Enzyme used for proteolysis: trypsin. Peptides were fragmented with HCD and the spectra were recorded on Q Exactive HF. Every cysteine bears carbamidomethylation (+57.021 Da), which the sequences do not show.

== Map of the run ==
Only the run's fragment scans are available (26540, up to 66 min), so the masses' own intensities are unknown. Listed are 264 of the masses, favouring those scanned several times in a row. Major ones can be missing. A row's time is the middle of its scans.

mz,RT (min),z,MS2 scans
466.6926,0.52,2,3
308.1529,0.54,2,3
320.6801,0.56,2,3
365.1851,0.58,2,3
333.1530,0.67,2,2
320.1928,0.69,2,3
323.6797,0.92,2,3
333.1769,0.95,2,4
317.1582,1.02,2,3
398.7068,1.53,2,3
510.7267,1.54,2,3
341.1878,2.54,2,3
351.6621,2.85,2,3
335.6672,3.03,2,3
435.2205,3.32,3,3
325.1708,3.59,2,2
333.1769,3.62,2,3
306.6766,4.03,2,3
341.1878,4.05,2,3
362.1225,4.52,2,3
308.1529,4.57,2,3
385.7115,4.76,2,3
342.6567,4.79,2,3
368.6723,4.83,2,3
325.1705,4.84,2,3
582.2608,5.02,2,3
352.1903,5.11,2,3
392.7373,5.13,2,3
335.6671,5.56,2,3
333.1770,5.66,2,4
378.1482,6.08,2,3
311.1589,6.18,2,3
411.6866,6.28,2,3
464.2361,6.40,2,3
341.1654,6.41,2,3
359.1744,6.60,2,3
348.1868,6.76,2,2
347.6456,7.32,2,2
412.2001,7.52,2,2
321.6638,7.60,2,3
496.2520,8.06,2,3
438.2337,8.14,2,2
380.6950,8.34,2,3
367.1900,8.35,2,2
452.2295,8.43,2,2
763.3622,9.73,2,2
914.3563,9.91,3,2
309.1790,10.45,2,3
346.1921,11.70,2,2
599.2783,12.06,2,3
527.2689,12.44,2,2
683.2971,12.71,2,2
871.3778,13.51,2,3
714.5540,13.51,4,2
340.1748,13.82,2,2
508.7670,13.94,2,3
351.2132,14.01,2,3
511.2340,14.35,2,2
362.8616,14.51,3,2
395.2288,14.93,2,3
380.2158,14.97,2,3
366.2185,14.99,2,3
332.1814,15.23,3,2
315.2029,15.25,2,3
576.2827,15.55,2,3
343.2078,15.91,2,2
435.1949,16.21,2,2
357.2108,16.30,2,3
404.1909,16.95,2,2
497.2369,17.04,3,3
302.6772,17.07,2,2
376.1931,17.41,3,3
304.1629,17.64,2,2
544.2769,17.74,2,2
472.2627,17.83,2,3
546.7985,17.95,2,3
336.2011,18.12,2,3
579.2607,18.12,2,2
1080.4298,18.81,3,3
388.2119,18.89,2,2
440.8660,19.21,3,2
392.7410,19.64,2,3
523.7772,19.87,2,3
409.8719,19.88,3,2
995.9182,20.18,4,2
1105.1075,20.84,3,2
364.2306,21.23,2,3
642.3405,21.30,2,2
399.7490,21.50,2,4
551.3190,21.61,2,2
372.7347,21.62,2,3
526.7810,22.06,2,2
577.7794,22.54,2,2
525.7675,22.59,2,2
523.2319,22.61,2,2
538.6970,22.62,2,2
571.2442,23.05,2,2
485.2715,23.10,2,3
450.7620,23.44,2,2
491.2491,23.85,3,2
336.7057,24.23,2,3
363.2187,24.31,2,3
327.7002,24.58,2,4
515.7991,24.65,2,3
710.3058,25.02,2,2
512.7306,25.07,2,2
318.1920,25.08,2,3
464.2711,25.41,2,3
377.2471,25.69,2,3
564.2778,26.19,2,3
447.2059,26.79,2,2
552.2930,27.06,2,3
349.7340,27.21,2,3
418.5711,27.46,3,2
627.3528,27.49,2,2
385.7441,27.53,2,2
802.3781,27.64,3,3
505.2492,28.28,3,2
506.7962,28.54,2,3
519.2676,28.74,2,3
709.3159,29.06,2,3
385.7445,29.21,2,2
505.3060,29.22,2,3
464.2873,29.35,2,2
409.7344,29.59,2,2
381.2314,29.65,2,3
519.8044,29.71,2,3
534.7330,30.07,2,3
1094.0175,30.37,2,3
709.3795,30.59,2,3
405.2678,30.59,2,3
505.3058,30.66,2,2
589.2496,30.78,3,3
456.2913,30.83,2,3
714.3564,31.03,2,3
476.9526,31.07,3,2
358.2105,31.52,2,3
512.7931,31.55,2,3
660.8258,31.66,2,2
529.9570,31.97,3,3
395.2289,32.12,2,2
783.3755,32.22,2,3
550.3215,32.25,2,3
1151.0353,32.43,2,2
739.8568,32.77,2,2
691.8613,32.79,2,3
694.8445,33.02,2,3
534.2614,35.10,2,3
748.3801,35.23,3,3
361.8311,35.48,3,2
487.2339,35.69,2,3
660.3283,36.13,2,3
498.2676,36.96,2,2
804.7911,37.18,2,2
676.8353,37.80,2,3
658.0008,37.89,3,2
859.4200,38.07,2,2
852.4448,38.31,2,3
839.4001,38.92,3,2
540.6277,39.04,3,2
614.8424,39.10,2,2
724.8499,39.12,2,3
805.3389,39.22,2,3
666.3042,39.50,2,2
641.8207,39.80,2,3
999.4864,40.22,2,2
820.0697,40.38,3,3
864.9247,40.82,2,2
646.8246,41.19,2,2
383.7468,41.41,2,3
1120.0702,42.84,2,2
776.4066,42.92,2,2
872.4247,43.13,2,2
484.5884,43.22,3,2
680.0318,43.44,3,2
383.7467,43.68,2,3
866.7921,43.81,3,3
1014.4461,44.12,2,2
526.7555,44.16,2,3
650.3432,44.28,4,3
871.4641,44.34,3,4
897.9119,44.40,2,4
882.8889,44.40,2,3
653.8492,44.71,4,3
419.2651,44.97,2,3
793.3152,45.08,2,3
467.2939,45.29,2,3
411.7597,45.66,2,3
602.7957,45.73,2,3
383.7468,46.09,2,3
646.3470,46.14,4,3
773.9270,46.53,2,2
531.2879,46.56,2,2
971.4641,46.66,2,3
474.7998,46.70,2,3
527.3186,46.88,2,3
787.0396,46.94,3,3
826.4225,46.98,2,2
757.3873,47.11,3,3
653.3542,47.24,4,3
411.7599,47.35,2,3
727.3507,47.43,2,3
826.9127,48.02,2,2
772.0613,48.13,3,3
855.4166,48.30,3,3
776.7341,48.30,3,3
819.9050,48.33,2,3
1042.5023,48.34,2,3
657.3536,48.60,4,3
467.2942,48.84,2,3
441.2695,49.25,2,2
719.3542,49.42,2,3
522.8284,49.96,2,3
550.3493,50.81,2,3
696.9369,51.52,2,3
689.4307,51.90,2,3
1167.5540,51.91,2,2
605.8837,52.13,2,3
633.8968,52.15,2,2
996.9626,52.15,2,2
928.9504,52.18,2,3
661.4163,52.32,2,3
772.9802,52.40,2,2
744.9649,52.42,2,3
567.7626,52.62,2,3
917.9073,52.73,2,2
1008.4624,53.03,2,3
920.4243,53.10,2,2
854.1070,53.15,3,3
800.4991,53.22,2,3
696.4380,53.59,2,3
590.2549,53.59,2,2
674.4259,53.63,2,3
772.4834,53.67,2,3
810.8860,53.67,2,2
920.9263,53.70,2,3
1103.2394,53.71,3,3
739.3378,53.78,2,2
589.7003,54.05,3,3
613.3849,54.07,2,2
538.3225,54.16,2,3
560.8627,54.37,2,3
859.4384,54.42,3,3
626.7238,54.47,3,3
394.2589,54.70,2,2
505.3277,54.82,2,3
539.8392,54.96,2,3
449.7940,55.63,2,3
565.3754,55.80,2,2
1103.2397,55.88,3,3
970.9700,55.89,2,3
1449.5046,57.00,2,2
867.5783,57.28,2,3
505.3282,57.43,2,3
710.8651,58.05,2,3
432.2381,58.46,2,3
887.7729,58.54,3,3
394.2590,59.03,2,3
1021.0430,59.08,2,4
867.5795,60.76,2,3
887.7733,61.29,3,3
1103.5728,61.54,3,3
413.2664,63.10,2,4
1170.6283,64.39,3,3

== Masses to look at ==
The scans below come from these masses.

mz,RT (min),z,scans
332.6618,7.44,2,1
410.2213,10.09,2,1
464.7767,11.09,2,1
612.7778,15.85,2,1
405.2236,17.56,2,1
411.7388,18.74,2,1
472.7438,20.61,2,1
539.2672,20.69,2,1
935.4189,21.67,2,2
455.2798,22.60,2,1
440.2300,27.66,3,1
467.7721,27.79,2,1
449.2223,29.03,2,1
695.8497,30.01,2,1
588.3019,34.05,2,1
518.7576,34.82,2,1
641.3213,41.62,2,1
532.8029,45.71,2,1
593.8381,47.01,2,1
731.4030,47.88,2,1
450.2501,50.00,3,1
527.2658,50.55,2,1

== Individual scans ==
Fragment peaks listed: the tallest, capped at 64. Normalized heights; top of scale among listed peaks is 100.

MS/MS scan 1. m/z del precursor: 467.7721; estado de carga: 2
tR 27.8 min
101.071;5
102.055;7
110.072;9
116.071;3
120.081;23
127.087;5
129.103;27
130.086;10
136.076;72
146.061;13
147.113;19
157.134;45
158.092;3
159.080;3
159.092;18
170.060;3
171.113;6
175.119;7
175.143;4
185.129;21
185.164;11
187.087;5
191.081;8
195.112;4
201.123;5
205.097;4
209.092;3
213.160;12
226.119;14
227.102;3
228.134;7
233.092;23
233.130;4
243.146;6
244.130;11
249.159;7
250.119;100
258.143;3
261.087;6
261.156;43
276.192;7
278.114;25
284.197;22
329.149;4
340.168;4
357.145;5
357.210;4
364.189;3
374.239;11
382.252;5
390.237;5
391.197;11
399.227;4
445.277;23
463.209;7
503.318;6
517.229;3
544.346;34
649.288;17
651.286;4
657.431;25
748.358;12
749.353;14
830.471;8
Peak assignments: 129.10 [y1-H2O] | 130.09 [y1-NH3] | 136.08 [Y immonium] | 147.11 [y1] | 157.13 [int AI-CO] | 171.11 [int VA] | 185.13 [int AI] | 185.16 [int IV-CO] | 213.16 [int IV] | 228.13 [int IN] | 243.15 [y2-H2O] | 244.13 [y2-NH3] | 250.12 [a2] | 261.09 [b2-NH3] | 261.16 [y2] | 278.11 [b2] | 284.20 [int IVA] | 357.21 [y3-NH3] | 374.24 [y3] | 391.20 [b3] | 445.28 [y4] | 544.35 [y5] | 657.43 [y6]
Sequence: NYIVAINK
Match probability: 99%
Not ruled out: n/a

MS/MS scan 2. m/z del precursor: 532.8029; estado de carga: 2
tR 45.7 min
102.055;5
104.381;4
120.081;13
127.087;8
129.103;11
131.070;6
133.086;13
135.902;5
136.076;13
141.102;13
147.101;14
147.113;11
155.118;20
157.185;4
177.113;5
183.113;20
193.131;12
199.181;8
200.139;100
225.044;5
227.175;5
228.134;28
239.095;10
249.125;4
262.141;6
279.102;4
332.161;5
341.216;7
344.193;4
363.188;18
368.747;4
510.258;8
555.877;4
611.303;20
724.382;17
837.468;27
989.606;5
Peak assignments: 120.08 [F immonium] | 129.10 [y1-H2O] | 147.11 [y1] | 199.18 [int IL-CO] | 200.14 [a2] | 227.18 [int IL] | 228.13 [b2] | 249.13 [int TF] | 262.14 [y2] | 341.22 [b3] | 363.19 [y3] | 510.26 [y4] | 611.30 [y5] | 724.38 [y6] | 837.47 [y7]
Sequence: NILLTFTDK
Match probability: 99%
Not ruled out: n/a

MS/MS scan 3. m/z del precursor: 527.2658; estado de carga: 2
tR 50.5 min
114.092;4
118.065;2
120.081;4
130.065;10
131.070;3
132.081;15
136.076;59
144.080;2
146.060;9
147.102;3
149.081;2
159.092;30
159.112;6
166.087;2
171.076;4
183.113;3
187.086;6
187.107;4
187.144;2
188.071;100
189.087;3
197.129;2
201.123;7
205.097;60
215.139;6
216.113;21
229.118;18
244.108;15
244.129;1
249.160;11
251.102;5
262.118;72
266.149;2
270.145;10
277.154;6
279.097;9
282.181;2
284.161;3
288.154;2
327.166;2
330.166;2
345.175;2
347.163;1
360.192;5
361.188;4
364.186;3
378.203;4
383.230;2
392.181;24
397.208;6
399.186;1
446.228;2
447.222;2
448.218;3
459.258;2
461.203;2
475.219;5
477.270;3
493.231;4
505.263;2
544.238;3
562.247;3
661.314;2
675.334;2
Peak assignments: 136.08 [Y immonium] | 159.09 [W immonium] | 159.11 [int SV-CO] | 171.08 [int TS-H2O] | 187.09 [y1-H2O] | 187.11 [int SV] | 187.14 [int IT-CO] | 189.09 [int TS] | 197.13 [int IT-H2O] | 201.12 [a2] | 205.10 [y1] | 215.14 [int IT] | 229.12 [b2] | 244.11 [y2-H2O] | 244.13 [int SVG] | 249.16 [int YI-CO] | 251.10 [int DY-CO] | 262.12 [y2] | 270.15 [int TSV-H2O] | 277.15 [int YI] | 279.10 [int DY] | 288.15 [int TSV] | 345.18 [int TSVG] | 360.19 [int YIT-H2O] | 361.19 [y3] | 364.19 [a3] | 378.20 [int YIT] | 392.18 [b3] | 448.22 [y4] | 477.27 [a4] | 493.23 [int DYIT] | 505.26 [b4] | 675.33 [b6-H2O]
Sequence: IDYITSVGW
Match probability: 99%
Not ruled out: n/a

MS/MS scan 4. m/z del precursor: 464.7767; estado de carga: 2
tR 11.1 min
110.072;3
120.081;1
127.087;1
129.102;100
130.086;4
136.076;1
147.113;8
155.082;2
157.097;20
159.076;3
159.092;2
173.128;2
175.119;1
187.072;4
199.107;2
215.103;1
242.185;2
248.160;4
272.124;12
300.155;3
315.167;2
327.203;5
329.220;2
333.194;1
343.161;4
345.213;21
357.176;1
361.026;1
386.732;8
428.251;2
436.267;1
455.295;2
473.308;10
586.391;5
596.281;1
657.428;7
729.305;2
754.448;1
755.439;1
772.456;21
Peak assignments: 129.10 [a2] | 130.09 [y1-NH3] | 147.11 [y1] | 157.10 [b2] | 159.08 [int DA-CO] | 187.07 [int DA] | 199.11 [int PT] | 215.10 [int VD] | 242.19 [int IK] | 248.16 [y2] | 272.12 [b3] | 300.16 [int DAI] | 315.17 [a4] | 327.20 [y3-H2O] | 329.22 [y6++] | 343.16 [b4] | 345.21 [y3] | 386.73 [y7++] | 428.25 [int DAIK] | 436.27 [y8++] | 455.30 [y4-H2O] | 473.31 [y4] | 586.39 [y5] | 657.43 [y6] | 754.45 [y7-H2O] | 772.46 [y7]
Sequence: GVDAIKPTK
Match probability: 99%
Not ruled out: n/a

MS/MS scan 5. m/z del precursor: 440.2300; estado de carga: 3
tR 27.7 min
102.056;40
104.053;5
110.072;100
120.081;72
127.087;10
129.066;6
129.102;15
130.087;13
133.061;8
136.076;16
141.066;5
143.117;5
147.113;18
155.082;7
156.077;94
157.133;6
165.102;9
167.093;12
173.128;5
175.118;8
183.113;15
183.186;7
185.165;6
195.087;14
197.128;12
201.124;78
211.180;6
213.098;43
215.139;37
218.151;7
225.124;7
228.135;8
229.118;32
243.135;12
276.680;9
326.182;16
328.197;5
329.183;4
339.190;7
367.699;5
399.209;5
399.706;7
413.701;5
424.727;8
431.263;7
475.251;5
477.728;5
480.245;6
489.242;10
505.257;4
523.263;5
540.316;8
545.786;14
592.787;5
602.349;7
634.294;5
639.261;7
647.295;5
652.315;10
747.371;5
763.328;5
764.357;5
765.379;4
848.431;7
Peak assignments: 102.06 [E immonium] | 110.07 [H immonium] | 156.08 [y1] | 195.09 [y2-H2O] | 197.13 [int TI-H2O] | 201.12 [a2] | 213.10 [y2] | 215.14 [int TI] | 225.12 [int EL-H2O] | 229.12 [b2] | 243.14 [int EL] | 326.18 [y3] | 339.19 [y6++] | 367.70 [y7++] | 424.73 [y8++] | 480.25 [y9-H2O++] | 489.24 [y9++] | 540.32 [y5] | 545.79 [y10++] | 848.43 [y8]
Sequence: VELENGHTILGH
Match probability: 99%
Not ruled out: n/a

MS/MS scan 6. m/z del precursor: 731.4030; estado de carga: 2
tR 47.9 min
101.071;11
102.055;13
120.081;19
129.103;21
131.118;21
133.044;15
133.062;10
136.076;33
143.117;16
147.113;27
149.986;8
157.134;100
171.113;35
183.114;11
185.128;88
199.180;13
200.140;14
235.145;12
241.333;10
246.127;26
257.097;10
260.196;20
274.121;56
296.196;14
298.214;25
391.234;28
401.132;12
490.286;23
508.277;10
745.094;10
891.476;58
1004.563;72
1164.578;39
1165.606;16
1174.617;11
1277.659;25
Peak assignments: 102.06 [E immonium] | 129.10 [y1-H2O] | 133.04 [C(cam) immonium] | 147.11 [y1] | 157.13 [a2] | 185.13 [b2] | 246.13 [int LC-CO] | 260.20 [y2] | 274.12 [int LC] | 298.21 [b3] | 490.29 [y4] | 891.48 [y8] | 1004.56 [y9] | 1164.58 [y10] | 1277.66 [y11]
Sequence: AILCLSNSITELK
Match probability: 99%
Not ruled out: n/a

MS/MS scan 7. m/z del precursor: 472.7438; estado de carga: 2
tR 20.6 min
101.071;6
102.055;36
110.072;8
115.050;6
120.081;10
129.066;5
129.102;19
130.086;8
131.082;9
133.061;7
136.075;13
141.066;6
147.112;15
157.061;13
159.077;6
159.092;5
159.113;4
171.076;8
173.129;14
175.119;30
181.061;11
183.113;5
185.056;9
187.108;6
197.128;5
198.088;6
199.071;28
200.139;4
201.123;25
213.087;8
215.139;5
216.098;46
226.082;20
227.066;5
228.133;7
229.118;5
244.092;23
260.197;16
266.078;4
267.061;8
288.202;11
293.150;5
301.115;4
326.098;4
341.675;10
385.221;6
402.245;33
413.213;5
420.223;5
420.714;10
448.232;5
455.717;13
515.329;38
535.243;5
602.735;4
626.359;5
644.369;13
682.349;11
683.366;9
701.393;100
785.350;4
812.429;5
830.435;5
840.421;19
Peak assignments: 102.06 [E immonium] | 175.12 [y1] | 200.14 [int IN-CO] | 216.10 [a2] | 226.08 [b2-H2O] | 227.07 [b2-NH3] | 228.13 [int IN] | 244.09 [b2] | 288.20 [y2] | 301.12 [b3] | 385.22 [y3-NH3] | 402.25 [y3] | 515.33 [y4] | 626.36 [y5-H2O] | 644.37 [y5] | 701.39 [y6] | 812.43 [y7-H2O] | 830.44 [y7]
Sequence: NEGEINLR
Match probability: 99%
Not ruled out: n/a

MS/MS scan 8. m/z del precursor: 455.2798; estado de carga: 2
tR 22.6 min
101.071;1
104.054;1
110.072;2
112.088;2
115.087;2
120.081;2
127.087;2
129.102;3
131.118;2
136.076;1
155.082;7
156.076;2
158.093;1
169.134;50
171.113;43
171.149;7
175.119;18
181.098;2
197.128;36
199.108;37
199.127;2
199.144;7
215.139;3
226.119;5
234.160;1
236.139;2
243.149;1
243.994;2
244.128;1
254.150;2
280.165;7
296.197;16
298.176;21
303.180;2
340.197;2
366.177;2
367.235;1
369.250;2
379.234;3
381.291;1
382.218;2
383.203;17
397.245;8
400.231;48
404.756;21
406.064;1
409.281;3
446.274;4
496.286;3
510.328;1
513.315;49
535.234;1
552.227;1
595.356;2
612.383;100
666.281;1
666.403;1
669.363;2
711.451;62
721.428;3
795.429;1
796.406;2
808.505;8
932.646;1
Peak assignments: 101.07 [Q immonium] | 112.09 [R-NH3 immonium] | 158.09 [y1-NH3] | 169.13 [int PV-CO] | 171.11 [a2] | 171.15 [int VV-CO] | 175.12 [y1] | 181.10 [b2-H2O] | 197.13 [int PV] | 199.11 [b2] | 199.14 [int VV] | 226.12 [int PQ] | 280.17 [b3-H2O] | 296.20 [int PVV] | 298.18 [b3] | 303.18 [y2] | 369.25 [a4] | 379.23 [b4-H2O] | 382.22 [y3-H2O] | 383.20 [y3-NH3] | 397.25 [b4] | 400.23 [y3] | 404.76 [y7++] | 409.28 [int PVVL] | 446.27 [p-H2O++] | 496.29 [y4-NH3] | 510.33 [b5] | 513.32 [y4] | 595.36 [y5-NH3] | 612.38 [y5] | 711.45 [y6] | 808.51 [y7]
Sequence: TPVVLPQR
Match probability: 99%
Not ruled out: n/a

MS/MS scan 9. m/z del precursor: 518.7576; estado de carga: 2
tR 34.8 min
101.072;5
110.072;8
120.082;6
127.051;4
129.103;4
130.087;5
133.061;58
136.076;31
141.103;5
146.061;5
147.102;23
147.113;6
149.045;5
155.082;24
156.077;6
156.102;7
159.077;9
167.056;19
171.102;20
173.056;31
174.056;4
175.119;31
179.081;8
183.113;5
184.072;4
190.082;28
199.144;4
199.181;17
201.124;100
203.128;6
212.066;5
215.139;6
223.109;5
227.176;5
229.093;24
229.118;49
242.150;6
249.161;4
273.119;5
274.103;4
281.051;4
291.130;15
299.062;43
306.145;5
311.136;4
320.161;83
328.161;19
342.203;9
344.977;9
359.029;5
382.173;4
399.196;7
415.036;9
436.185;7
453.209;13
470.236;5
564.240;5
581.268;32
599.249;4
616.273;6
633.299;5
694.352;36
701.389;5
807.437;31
Peak assignments: 133.06 [y1] | 136.08 [Y immonium] | 173.06 [y2-NH3] | 190.08 [y2] | 212.07 [b2-NH3] | 229.09 [b2] | 242.15 [int VAA] | 273.12 [y3-H2O] | 274.10 [y3-NH3] | 291.13 [y3] | 306.15 [int AAY] | 311.14 [b3-NH3] | 328.16 [b3] | 382.17 [b4-NH3] | 399.20 [b4] | 453.21 [b5-NH3] | 470.24 [b5] | 616.27 [b6-NH3] | 633.30 [b6]
Sequence: NNVAAYITGN
Match probability: 99%
Not ruled out: n/a

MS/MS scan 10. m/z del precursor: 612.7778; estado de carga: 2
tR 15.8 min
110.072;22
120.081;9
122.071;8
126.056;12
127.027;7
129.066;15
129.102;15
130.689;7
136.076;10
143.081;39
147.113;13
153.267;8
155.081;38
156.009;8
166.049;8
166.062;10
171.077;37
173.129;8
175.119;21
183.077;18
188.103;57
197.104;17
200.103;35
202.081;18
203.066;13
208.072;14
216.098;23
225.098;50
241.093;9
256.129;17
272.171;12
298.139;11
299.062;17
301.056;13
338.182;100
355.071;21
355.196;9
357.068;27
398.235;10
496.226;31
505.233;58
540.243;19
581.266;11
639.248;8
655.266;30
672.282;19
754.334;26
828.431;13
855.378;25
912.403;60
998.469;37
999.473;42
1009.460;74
Peak assignments: 136.08 [Y immonium] | 155.08 [int PG] | 175.12 [y1] | 188.10 [a2] | 203.07 [int DS] | 216.10 [b2] | 256.13 [int TPG] | 338.18 [y2] | 355.20 [int PGTV] | 496.23 [y9-H2O++] | 505.23 [y9++] | 540.24 [y4] | 655.27 [y5] | 754.33 [y6] | 855.38 [y7] | 912.40 [y8] | 1009.46 [y9]
Sequence: NTPGTVDSDYR
Match probability: 99%
Not ruled out: n/a

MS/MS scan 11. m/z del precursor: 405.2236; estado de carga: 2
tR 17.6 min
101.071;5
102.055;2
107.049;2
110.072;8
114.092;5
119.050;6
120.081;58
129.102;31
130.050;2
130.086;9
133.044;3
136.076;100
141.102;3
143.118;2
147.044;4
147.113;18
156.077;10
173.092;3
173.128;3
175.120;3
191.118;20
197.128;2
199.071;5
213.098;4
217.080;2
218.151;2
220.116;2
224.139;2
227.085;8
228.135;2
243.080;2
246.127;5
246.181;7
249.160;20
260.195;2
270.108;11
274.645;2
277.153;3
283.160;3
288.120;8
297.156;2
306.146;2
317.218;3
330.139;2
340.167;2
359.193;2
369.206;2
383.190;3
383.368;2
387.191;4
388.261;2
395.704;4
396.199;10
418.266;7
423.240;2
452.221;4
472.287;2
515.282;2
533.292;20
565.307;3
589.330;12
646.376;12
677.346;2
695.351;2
Peak assignments: 129.10 [y1-H2O] | 130.09 [y1-NH3] | 136.08 [Y immonium] | 147.11 [y1] | 173.09 [int TA] | 199.07 [int DT-H2O] | 217.08 [int DT] | 246.18 [y2] | 249.16 [a2] | 270.11 [int DTA-H2O] | 277.15 [b2] | 288.12 [int DTA] | 317.22 [y3] | 418.27 [y4] | 515.28 [y5-H2O] | 533.29 [y5] | 646.38 [y6]
Sequence: YLDTAVK
Match probability: 99%
Not ruled out: n/a

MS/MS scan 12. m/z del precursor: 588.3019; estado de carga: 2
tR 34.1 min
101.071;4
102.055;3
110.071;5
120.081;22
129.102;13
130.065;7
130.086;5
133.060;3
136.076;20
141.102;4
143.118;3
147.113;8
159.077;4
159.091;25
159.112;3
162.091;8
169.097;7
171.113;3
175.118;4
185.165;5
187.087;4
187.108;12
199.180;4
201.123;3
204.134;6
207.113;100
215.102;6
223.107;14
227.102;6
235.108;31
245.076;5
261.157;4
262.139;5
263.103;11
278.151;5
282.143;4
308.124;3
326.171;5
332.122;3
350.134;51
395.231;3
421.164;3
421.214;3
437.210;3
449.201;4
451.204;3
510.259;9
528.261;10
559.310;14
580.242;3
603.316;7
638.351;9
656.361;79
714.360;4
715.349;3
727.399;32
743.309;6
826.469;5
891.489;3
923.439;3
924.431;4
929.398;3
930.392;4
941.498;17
Peak assignments: 120.08 [F immonium] | 129.10 [y1-H2O] | 130.09 [y1-NH3] | 141.10 [int AP-CO] | 143.12 [int VA-CO] | 147.11 [y1] | 169.10 [int AP] | 171.11 [int VA] | 187.11 [int DV-CO] | 201.12 [int SI] | 207.11 [a2] | 215.10 [int DV] | 235.11 [b2] | 262.14 [y2] | 263.10 [int FD] | 282.14 [int PPS] | 332.12 [b3-H2O] | 350.13 [b3] | 395.23 [int PPSI] | 449.20 [b4] | 510.26 [int PPSID] | 559.31 [y5] | 638.35 [y6-H2O] | 656.36 [y6] | 727.40 [y7] | 826.47 [y8] | 941.50 [y9]
Sequence: SFDVAPPSIDK
Match probability: 99%
Not ruled out: n/a

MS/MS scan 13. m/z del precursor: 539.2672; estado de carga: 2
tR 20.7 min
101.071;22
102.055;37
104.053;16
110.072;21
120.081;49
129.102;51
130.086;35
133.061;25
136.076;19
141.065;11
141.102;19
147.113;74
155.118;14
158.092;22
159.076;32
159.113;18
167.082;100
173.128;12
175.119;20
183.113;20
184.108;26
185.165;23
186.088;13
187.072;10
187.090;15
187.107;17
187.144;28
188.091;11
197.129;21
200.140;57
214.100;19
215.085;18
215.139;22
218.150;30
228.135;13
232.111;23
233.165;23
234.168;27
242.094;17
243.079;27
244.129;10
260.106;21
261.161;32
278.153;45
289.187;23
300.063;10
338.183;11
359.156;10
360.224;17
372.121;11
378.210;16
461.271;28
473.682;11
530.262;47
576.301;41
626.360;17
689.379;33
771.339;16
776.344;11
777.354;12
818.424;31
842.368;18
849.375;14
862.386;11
Peak assignments: 101.07 [a1] | 102.06 [E immonium] | 104.05 [M immonium] | 129.10 [y1-H2O] | 130.09 [y1-NH3] | 147.11 [y1] | 200.14 [y2-H2O] | 218.15 [y2] | 232.11 [a2] | 242.09 [b2-H2O] | 243.08 [b2-NH3] | 244.13 [int TAA] | 260.11 [b2] | 289.19 [y3] | 359.16 [int DTAA] | 360.22 [y4] | 372.12 [b3-NH3] | 461.27 [y5] | 530.26 [p-H2O++] | 576.30 [y6] | 689.38 [y7] | 771.34 [b7-H2O] | 818.42 [y8] | 842.37 [b8-H2O]
Sequence: QMELDTAAAK
Match probability: 99%
Not ruled out: n/a

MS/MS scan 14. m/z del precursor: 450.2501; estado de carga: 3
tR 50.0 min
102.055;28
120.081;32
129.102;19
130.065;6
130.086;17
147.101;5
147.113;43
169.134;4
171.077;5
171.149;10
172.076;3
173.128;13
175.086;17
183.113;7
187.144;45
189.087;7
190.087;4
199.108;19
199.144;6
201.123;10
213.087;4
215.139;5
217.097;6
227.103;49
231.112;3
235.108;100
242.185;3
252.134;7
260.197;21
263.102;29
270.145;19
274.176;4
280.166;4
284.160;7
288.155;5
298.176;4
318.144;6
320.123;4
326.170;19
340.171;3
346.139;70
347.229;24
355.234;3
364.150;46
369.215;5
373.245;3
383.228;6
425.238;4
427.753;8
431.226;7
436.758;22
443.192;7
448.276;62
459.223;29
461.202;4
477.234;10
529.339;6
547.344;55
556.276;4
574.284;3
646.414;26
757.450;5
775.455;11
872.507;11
Peak assignments: 102.06 [E immonium] | 120.08 [F immonium] | 129.10 [y1-H2O] | 130.09 [y1-NH3] | 147.11 [y1] | 171.08 [int TS-H2O] | 171.15 [int VV-CO] | 173.13 [int VT-CO] | 183.11 [int VT-H2O] | 187.14 [int TI-CO] | 189.09 [int TS] | 199.11 [int PE-CO] | 199.14 [int VV] | 201.12 [int VT] | 215.14 [int TI] | 227.10 [int PE] | 235.11 [a2] | 242.19 [y2-H2O] | 260.20 [y2] | 263.10 [b2] | 270.15 [int VTS-H2O] | 274.18 [y5++] | 288.16 [int VTS] | 326.17 [int PEV] | 346.14 [b3-H2O] | 347.23 [y3] | 364.15 [b3] | 425.24 [int PEVV] | 427.75 [y8-H2O++] | 436.76 [y8++] | 448.28 [y4] | 459.22 [b4-H2O] | 477.23 [b4] | 529.34 [y5-H2O] | 547.34 [y5] | 556.28 [b5-H2O] | 574.28 [b5] | 646.41 [y6] | 757.45 [y7-H2O] | 775.46 [y7] | 872.51 [y8]
Sequence: DFTIPEVVTSIK
Match probability: 99%
Not ruled out: n/a

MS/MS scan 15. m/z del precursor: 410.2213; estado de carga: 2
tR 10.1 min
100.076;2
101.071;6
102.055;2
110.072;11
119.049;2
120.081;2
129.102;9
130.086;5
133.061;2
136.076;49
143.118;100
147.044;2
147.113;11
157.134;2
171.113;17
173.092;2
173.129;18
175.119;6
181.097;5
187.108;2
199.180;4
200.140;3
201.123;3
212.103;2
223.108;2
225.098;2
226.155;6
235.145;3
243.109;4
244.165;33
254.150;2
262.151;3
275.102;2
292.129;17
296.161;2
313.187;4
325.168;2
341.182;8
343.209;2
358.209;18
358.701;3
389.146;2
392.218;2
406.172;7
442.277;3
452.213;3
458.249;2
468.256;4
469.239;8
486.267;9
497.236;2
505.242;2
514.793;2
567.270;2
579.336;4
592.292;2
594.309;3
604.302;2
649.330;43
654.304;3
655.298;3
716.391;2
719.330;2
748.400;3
Peak assignments: 101.07 [Q immonium] | 129.10 [y1-H2O] | 130.09 [y1-NH3] | 136.08 [Y immonium] | 143.12 [a2] | 147.11 [y1] | 171.11 [b2] | 212.10 [int NP] | 226.16 [y2-H2O] | 243.11 [int QN] | 244.17 [y2] | 292.13 [int YQ] | 325.17 [y5++] | 341.18 [y3-NH3] | 358.21 [y3] | 406.17 [int YQN] | 468.26 [y4-H2O] | 469.24 [y4-NH3] | 486.27 [y4] | 505.24 [int VYQN] | 649.33 [y5] | 748.40 [y6]
Sequence: AVYQNPK
Match probability: 99%
Not ruled out: n/a

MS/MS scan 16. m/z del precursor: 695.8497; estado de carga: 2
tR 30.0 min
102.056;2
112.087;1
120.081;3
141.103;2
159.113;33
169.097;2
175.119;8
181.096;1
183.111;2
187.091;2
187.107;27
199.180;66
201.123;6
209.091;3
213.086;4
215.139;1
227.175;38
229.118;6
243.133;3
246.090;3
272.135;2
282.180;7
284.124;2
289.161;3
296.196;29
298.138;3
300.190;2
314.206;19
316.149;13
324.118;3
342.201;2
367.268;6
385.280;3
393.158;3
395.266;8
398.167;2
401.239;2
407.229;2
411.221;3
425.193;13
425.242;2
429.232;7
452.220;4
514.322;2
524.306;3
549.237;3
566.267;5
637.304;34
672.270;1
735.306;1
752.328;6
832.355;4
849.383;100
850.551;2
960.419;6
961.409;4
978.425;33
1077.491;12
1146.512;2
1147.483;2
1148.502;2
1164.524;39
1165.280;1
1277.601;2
Peak assignments: 102.06 [E immonium] | 112.09 [R-NH3 immonium] | 159.11 [int SV-CO] | 169.10 [int SV-H2O] | 175.12 [y1] | 183.11 [int LS-H2O] | 187.11 [int SV] | 199.18 [a2] | 201.12 [int LS] | 213.09 [int PD] | 227.18 [b2] | 229.12 [int VE] | 272.14 [y2-NH3] | 282.18 [int LSV-H2O] | 284.12 [int PDA] | 289.16 [y2] | 296.20 [b3-H2O] | 298.14 [int SVE-H2O] | 300.19 [int LSV] | 314.21 [b3] | 316.15 [int SVE] | 395.27 [b4-H2O] | 398.17 [int PDAN] | 425.19 [y7++] | 429.23 [int LSVE] | 452.22 [y3] | 524.31 [b5-H2O] | 549.24 [y4-NH3] | 566.27 [y4] | 637.30 [y5] | 735.31 [y6-NH3] | 752.33 [y6] | 832.36 [y7-NH3] | 849.38 [y7] | 960.42 [y8-H2O] | 978.43 [y8] | 1077.49 [y9] | 1146.51 [y10-H2O] | 1164.52 [y10] | 1277.60 [y11]
Sequence: LLSVEPDANYNR
Match probability: 99%
Not ruled out: n/a

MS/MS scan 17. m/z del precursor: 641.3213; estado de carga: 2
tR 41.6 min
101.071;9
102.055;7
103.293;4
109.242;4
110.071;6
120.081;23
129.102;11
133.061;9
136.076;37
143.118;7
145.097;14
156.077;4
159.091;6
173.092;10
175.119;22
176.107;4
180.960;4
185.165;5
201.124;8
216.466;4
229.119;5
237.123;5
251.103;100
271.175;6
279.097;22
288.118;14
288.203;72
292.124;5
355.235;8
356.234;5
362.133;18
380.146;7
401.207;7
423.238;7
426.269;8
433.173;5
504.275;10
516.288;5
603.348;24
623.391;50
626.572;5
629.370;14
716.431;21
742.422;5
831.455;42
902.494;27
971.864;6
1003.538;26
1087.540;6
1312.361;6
Peak assignments: 136.08 [Y immonium] | 145.10 [int TA-CO] | 173.09 [int TA] | 175.12 [y1] | 201.12 [int VT] | 229.12 [int DI] | 251.10 [a2] | 271.18 [y2-NH3] | 279.10 [b2] | 288.12 [int TAD] | 288.20 [y2] | 362.13 [b3-H2O] | 380.15 [b3] | 433.17 [b4-H2O] | 504.28 [y4] | 603.35 [y5] | 716.43 [y6] | 831.46 [y7] | 902.49 [y8] | 1003.54 [y9]
Sequence: DYTADIVTDIR
Match probability: 99%
Not ruled out: n/a

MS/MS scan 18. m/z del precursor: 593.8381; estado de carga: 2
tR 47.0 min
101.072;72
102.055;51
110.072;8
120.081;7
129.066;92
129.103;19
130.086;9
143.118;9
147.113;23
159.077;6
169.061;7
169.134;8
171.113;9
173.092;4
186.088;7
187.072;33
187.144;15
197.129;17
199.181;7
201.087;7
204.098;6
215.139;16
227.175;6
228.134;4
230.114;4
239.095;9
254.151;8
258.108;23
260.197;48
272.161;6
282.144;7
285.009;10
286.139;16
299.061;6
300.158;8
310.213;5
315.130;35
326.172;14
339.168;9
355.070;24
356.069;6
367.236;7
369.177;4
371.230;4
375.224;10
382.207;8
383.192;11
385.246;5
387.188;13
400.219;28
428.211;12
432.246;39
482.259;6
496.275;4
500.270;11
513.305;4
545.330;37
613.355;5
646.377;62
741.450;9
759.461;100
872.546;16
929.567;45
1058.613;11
Peak assignments: 101.07 [a2] | 102.06 [E immonium] | 129.07 [b2] | 129.10 [y1-H2O] | 130.09 [y1-NH3] | 143.12 [int GI-CO] | 147.11 [y1] | 159.08 [int EG-CO] | 169.06 [int EG-H2O] | 171.11 [int GI] | 173.09 [int AE-CO] | 187.07 [int EG] | 187.14 [int LT-CO] | 197.13 [int LT-H2O] | 199.18 [int IL-CO] | 201.09 [int AE] | 215.14 [int LT] | 227.18 [int IL] | 230.11 [a3] | 254.15 [int TLG-H2O] | 258.11 [b3] | 260.20 [y2] | 272.16 [int TLG] | 286.14 [int LGD] | 315.13 [b4] | 371.23 [y7-H2O++] | 375.22 [y3] | 385.25 [int GILT] | 387.19 [int TLGD] | 400.22 [a5] | 428.21 [b5] | 432.25 [y4] | 545.33 [y5] | 646.38 [y6] | 741.45 [y7-H2O] | 759.46 [y7] | 872.55 [y8] | 929.57 [y9] | 1058.61 [y10]
Sequence: GAEGILTLGDLK
Match probability: 99%
Not ruled out: n/a

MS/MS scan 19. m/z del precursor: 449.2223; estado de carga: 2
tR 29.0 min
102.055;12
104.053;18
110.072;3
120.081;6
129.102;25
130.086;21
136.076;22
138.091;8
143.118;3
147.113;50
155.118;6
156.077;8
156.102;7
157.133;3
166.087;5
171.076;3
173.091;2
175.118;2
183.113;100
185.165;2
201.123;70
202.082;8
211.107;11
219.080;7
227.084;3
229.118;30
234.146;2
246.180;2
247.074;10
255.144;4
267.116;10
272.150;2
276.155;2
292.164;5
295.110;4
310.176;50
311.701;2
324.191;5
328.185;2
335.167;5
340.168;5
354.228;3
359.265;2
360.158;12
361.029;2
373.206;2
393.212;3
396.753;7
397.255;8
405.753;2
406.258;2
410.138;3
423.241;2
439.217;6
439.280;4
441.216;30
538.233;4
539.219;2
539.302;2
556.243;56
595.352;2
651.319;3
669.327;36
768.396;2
Peak assignments: 102.06 [a1] | 104.05 [M immonium] | 129.10 [y1-H2O] | 130.09 [y1-NH3] | 136.08 [Y immonium] | 147.11 [y1] | 201.12 [a2] | 211.11 [b2-H2O] | 219.08 [int DM-CO] | 229.12 [b2] | 247.07 [int DM] | 267.12 [int MY-CO] | 292.16 [y2-H2O] | 295.11 [int MY] | 310.18 [y2] | 324.19 [b3-H2O] | 328.19 [int VLD] | 335.17 [y5++] | 360.16 [int LDM] | 410.14 [int DMY] | 439.22 [b4-H2O] | 441.22 [y3] | 538.23 [y4-H2O] | 539.22 [y4-NH3] | 556.24 [y4] | 651.32 [y5-H2O] | 669.33 [y5] | 768.40 [y6]
Sequence: EVLDMYK
Match probability: 99%
Not ruled out: n/a

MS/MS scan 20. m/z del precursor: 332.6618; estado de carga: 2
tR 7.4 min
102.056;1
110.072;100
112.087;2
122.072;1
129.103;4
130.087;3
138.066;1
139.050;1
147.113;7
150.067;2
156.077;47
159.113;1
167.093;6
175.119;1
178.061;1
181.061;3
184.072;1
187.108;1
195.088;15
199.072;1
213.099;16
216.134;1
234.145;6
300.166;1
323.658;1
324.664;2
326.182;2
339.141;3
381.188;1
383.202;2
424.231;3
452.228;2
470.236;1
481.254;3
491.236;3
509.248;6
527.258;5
Peak assignments: 110.07 [H immonium] | 138.07 [y1-H2O] | 156.08 [y1] | 167.09 [a2] | 195.09 [b2] | 213.10 [y2] | 323.66 [p-H2O++] | 326.18 [y3] | 339.14 [b4] | 383.20 [y4] | 424.23 [a5] | 452.23 [b5] | 470.24 [y5] | 481.25 [a6] | 491.24 [b6-H2O] | 509.25 [b6] | 527.26 [y6]
Sequence: HGSGLGH
Match probability: 99%
Not ruled out: n/a

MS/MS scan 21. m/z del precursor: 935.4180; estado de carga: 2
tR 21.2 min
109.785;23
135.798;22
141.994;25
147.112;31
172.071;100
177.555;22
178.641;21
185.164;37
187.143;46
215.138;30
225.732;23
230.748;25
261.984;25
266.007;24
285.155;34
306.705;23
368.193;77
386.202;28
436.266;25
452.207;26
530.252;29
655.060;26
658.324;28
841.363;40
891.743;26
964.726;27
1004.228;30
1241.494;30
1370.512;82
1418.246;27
Peak assignments: 147.11 [y1] | 172.07 [b2] | 285.16 [b3] | 368.19 [b4-H2O] | 386.20 [b4] | 841.36 [y8] | 1241.49 [y12]
Sequence: GNITIENNGDGSGTYNDK at M+1
Match probability: 90%
Not ruled out: n/a

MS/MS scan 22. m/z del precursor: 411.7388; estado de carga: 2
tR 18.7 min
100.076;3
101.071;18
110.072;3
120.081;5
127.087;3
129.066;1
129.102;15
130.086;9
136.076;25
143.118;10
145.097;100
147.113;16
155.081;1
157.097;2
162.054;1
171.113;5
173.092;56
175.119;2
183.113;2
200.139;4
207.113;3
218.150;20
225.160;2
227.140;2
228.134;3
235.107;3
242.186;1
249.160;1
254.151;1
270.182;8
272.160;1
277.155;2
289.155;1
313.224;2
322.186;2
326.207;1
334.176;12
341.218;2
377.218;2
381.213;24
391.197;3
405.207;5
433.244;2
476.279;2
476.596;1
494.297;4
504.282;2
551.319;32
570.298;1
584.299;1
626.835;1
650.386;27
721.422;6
Peak assignments: 129.10 [y1-H2O] | 130.09 [y1-NH3] | 136.08 [Y immonium] | 143.12 [int AV-CO] | 145.10 [a2] | 147.11 [y1] | 155.08 [b2-H2O] | 157.10 [int VG] | 171.11 [int AV] | 173.09 [b2] | 200.14 [y2-H2O] | 207.11 [int YA-CO] | 218.15 [y2] | 228.13 [int AVG] | 235.11 [int YA] | 249.16 [int IY-CO] | 254.15 [b3-H2O] | 270.18 [int VGI] | 272.16 [b3] | 277.16 [int IY] | 334.18 [int GIY] | 341.22 [int AVGI] | 381.21 [y3] | 433.24 [int VGIY] | 494.30 [y4] | 551.32 [y5] | 650.39 [y6] | 721.42 [y7]
Sequence: TAVGIYAK
Match probability: 99%
Not ruled out: n/a

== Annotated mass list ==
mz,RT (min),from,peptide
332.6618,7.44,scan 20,HGSGLGH
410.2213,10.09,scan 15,AVYQNPK
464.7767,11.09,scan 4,GVDAIKPTK
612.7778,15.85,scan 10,NTPGTVDSDYR
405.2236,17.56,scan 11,YLDTAVK
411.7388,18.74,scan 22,TAVGIYAK
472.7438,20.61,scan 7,NEGEINLR
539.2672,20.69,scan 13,QMELDTAAAK
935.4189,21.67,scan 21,GNITIENNGDGSGTYNDK at M+1
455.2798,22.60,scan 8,TPVVLPQR
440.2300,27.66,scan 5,VELENGHTILGH
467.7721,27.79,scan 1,NYIVAINK
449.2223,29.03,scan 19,EVLDMYK
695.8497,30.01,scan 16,LLSVEPDANYNR
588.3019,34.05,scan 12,SFDVAPPSIDK
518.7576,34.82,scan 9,NNVAAYITGN
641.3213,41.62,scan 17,DYTADIVTDIR
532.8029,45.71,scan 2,NILLTFTDK
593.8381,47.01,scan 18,GAEGILTLGDLK
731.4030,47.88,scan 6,AILCLSNSITELK
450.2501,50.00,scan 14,DFTIPEVVTSIK
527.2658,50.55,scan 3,IDYITSVGW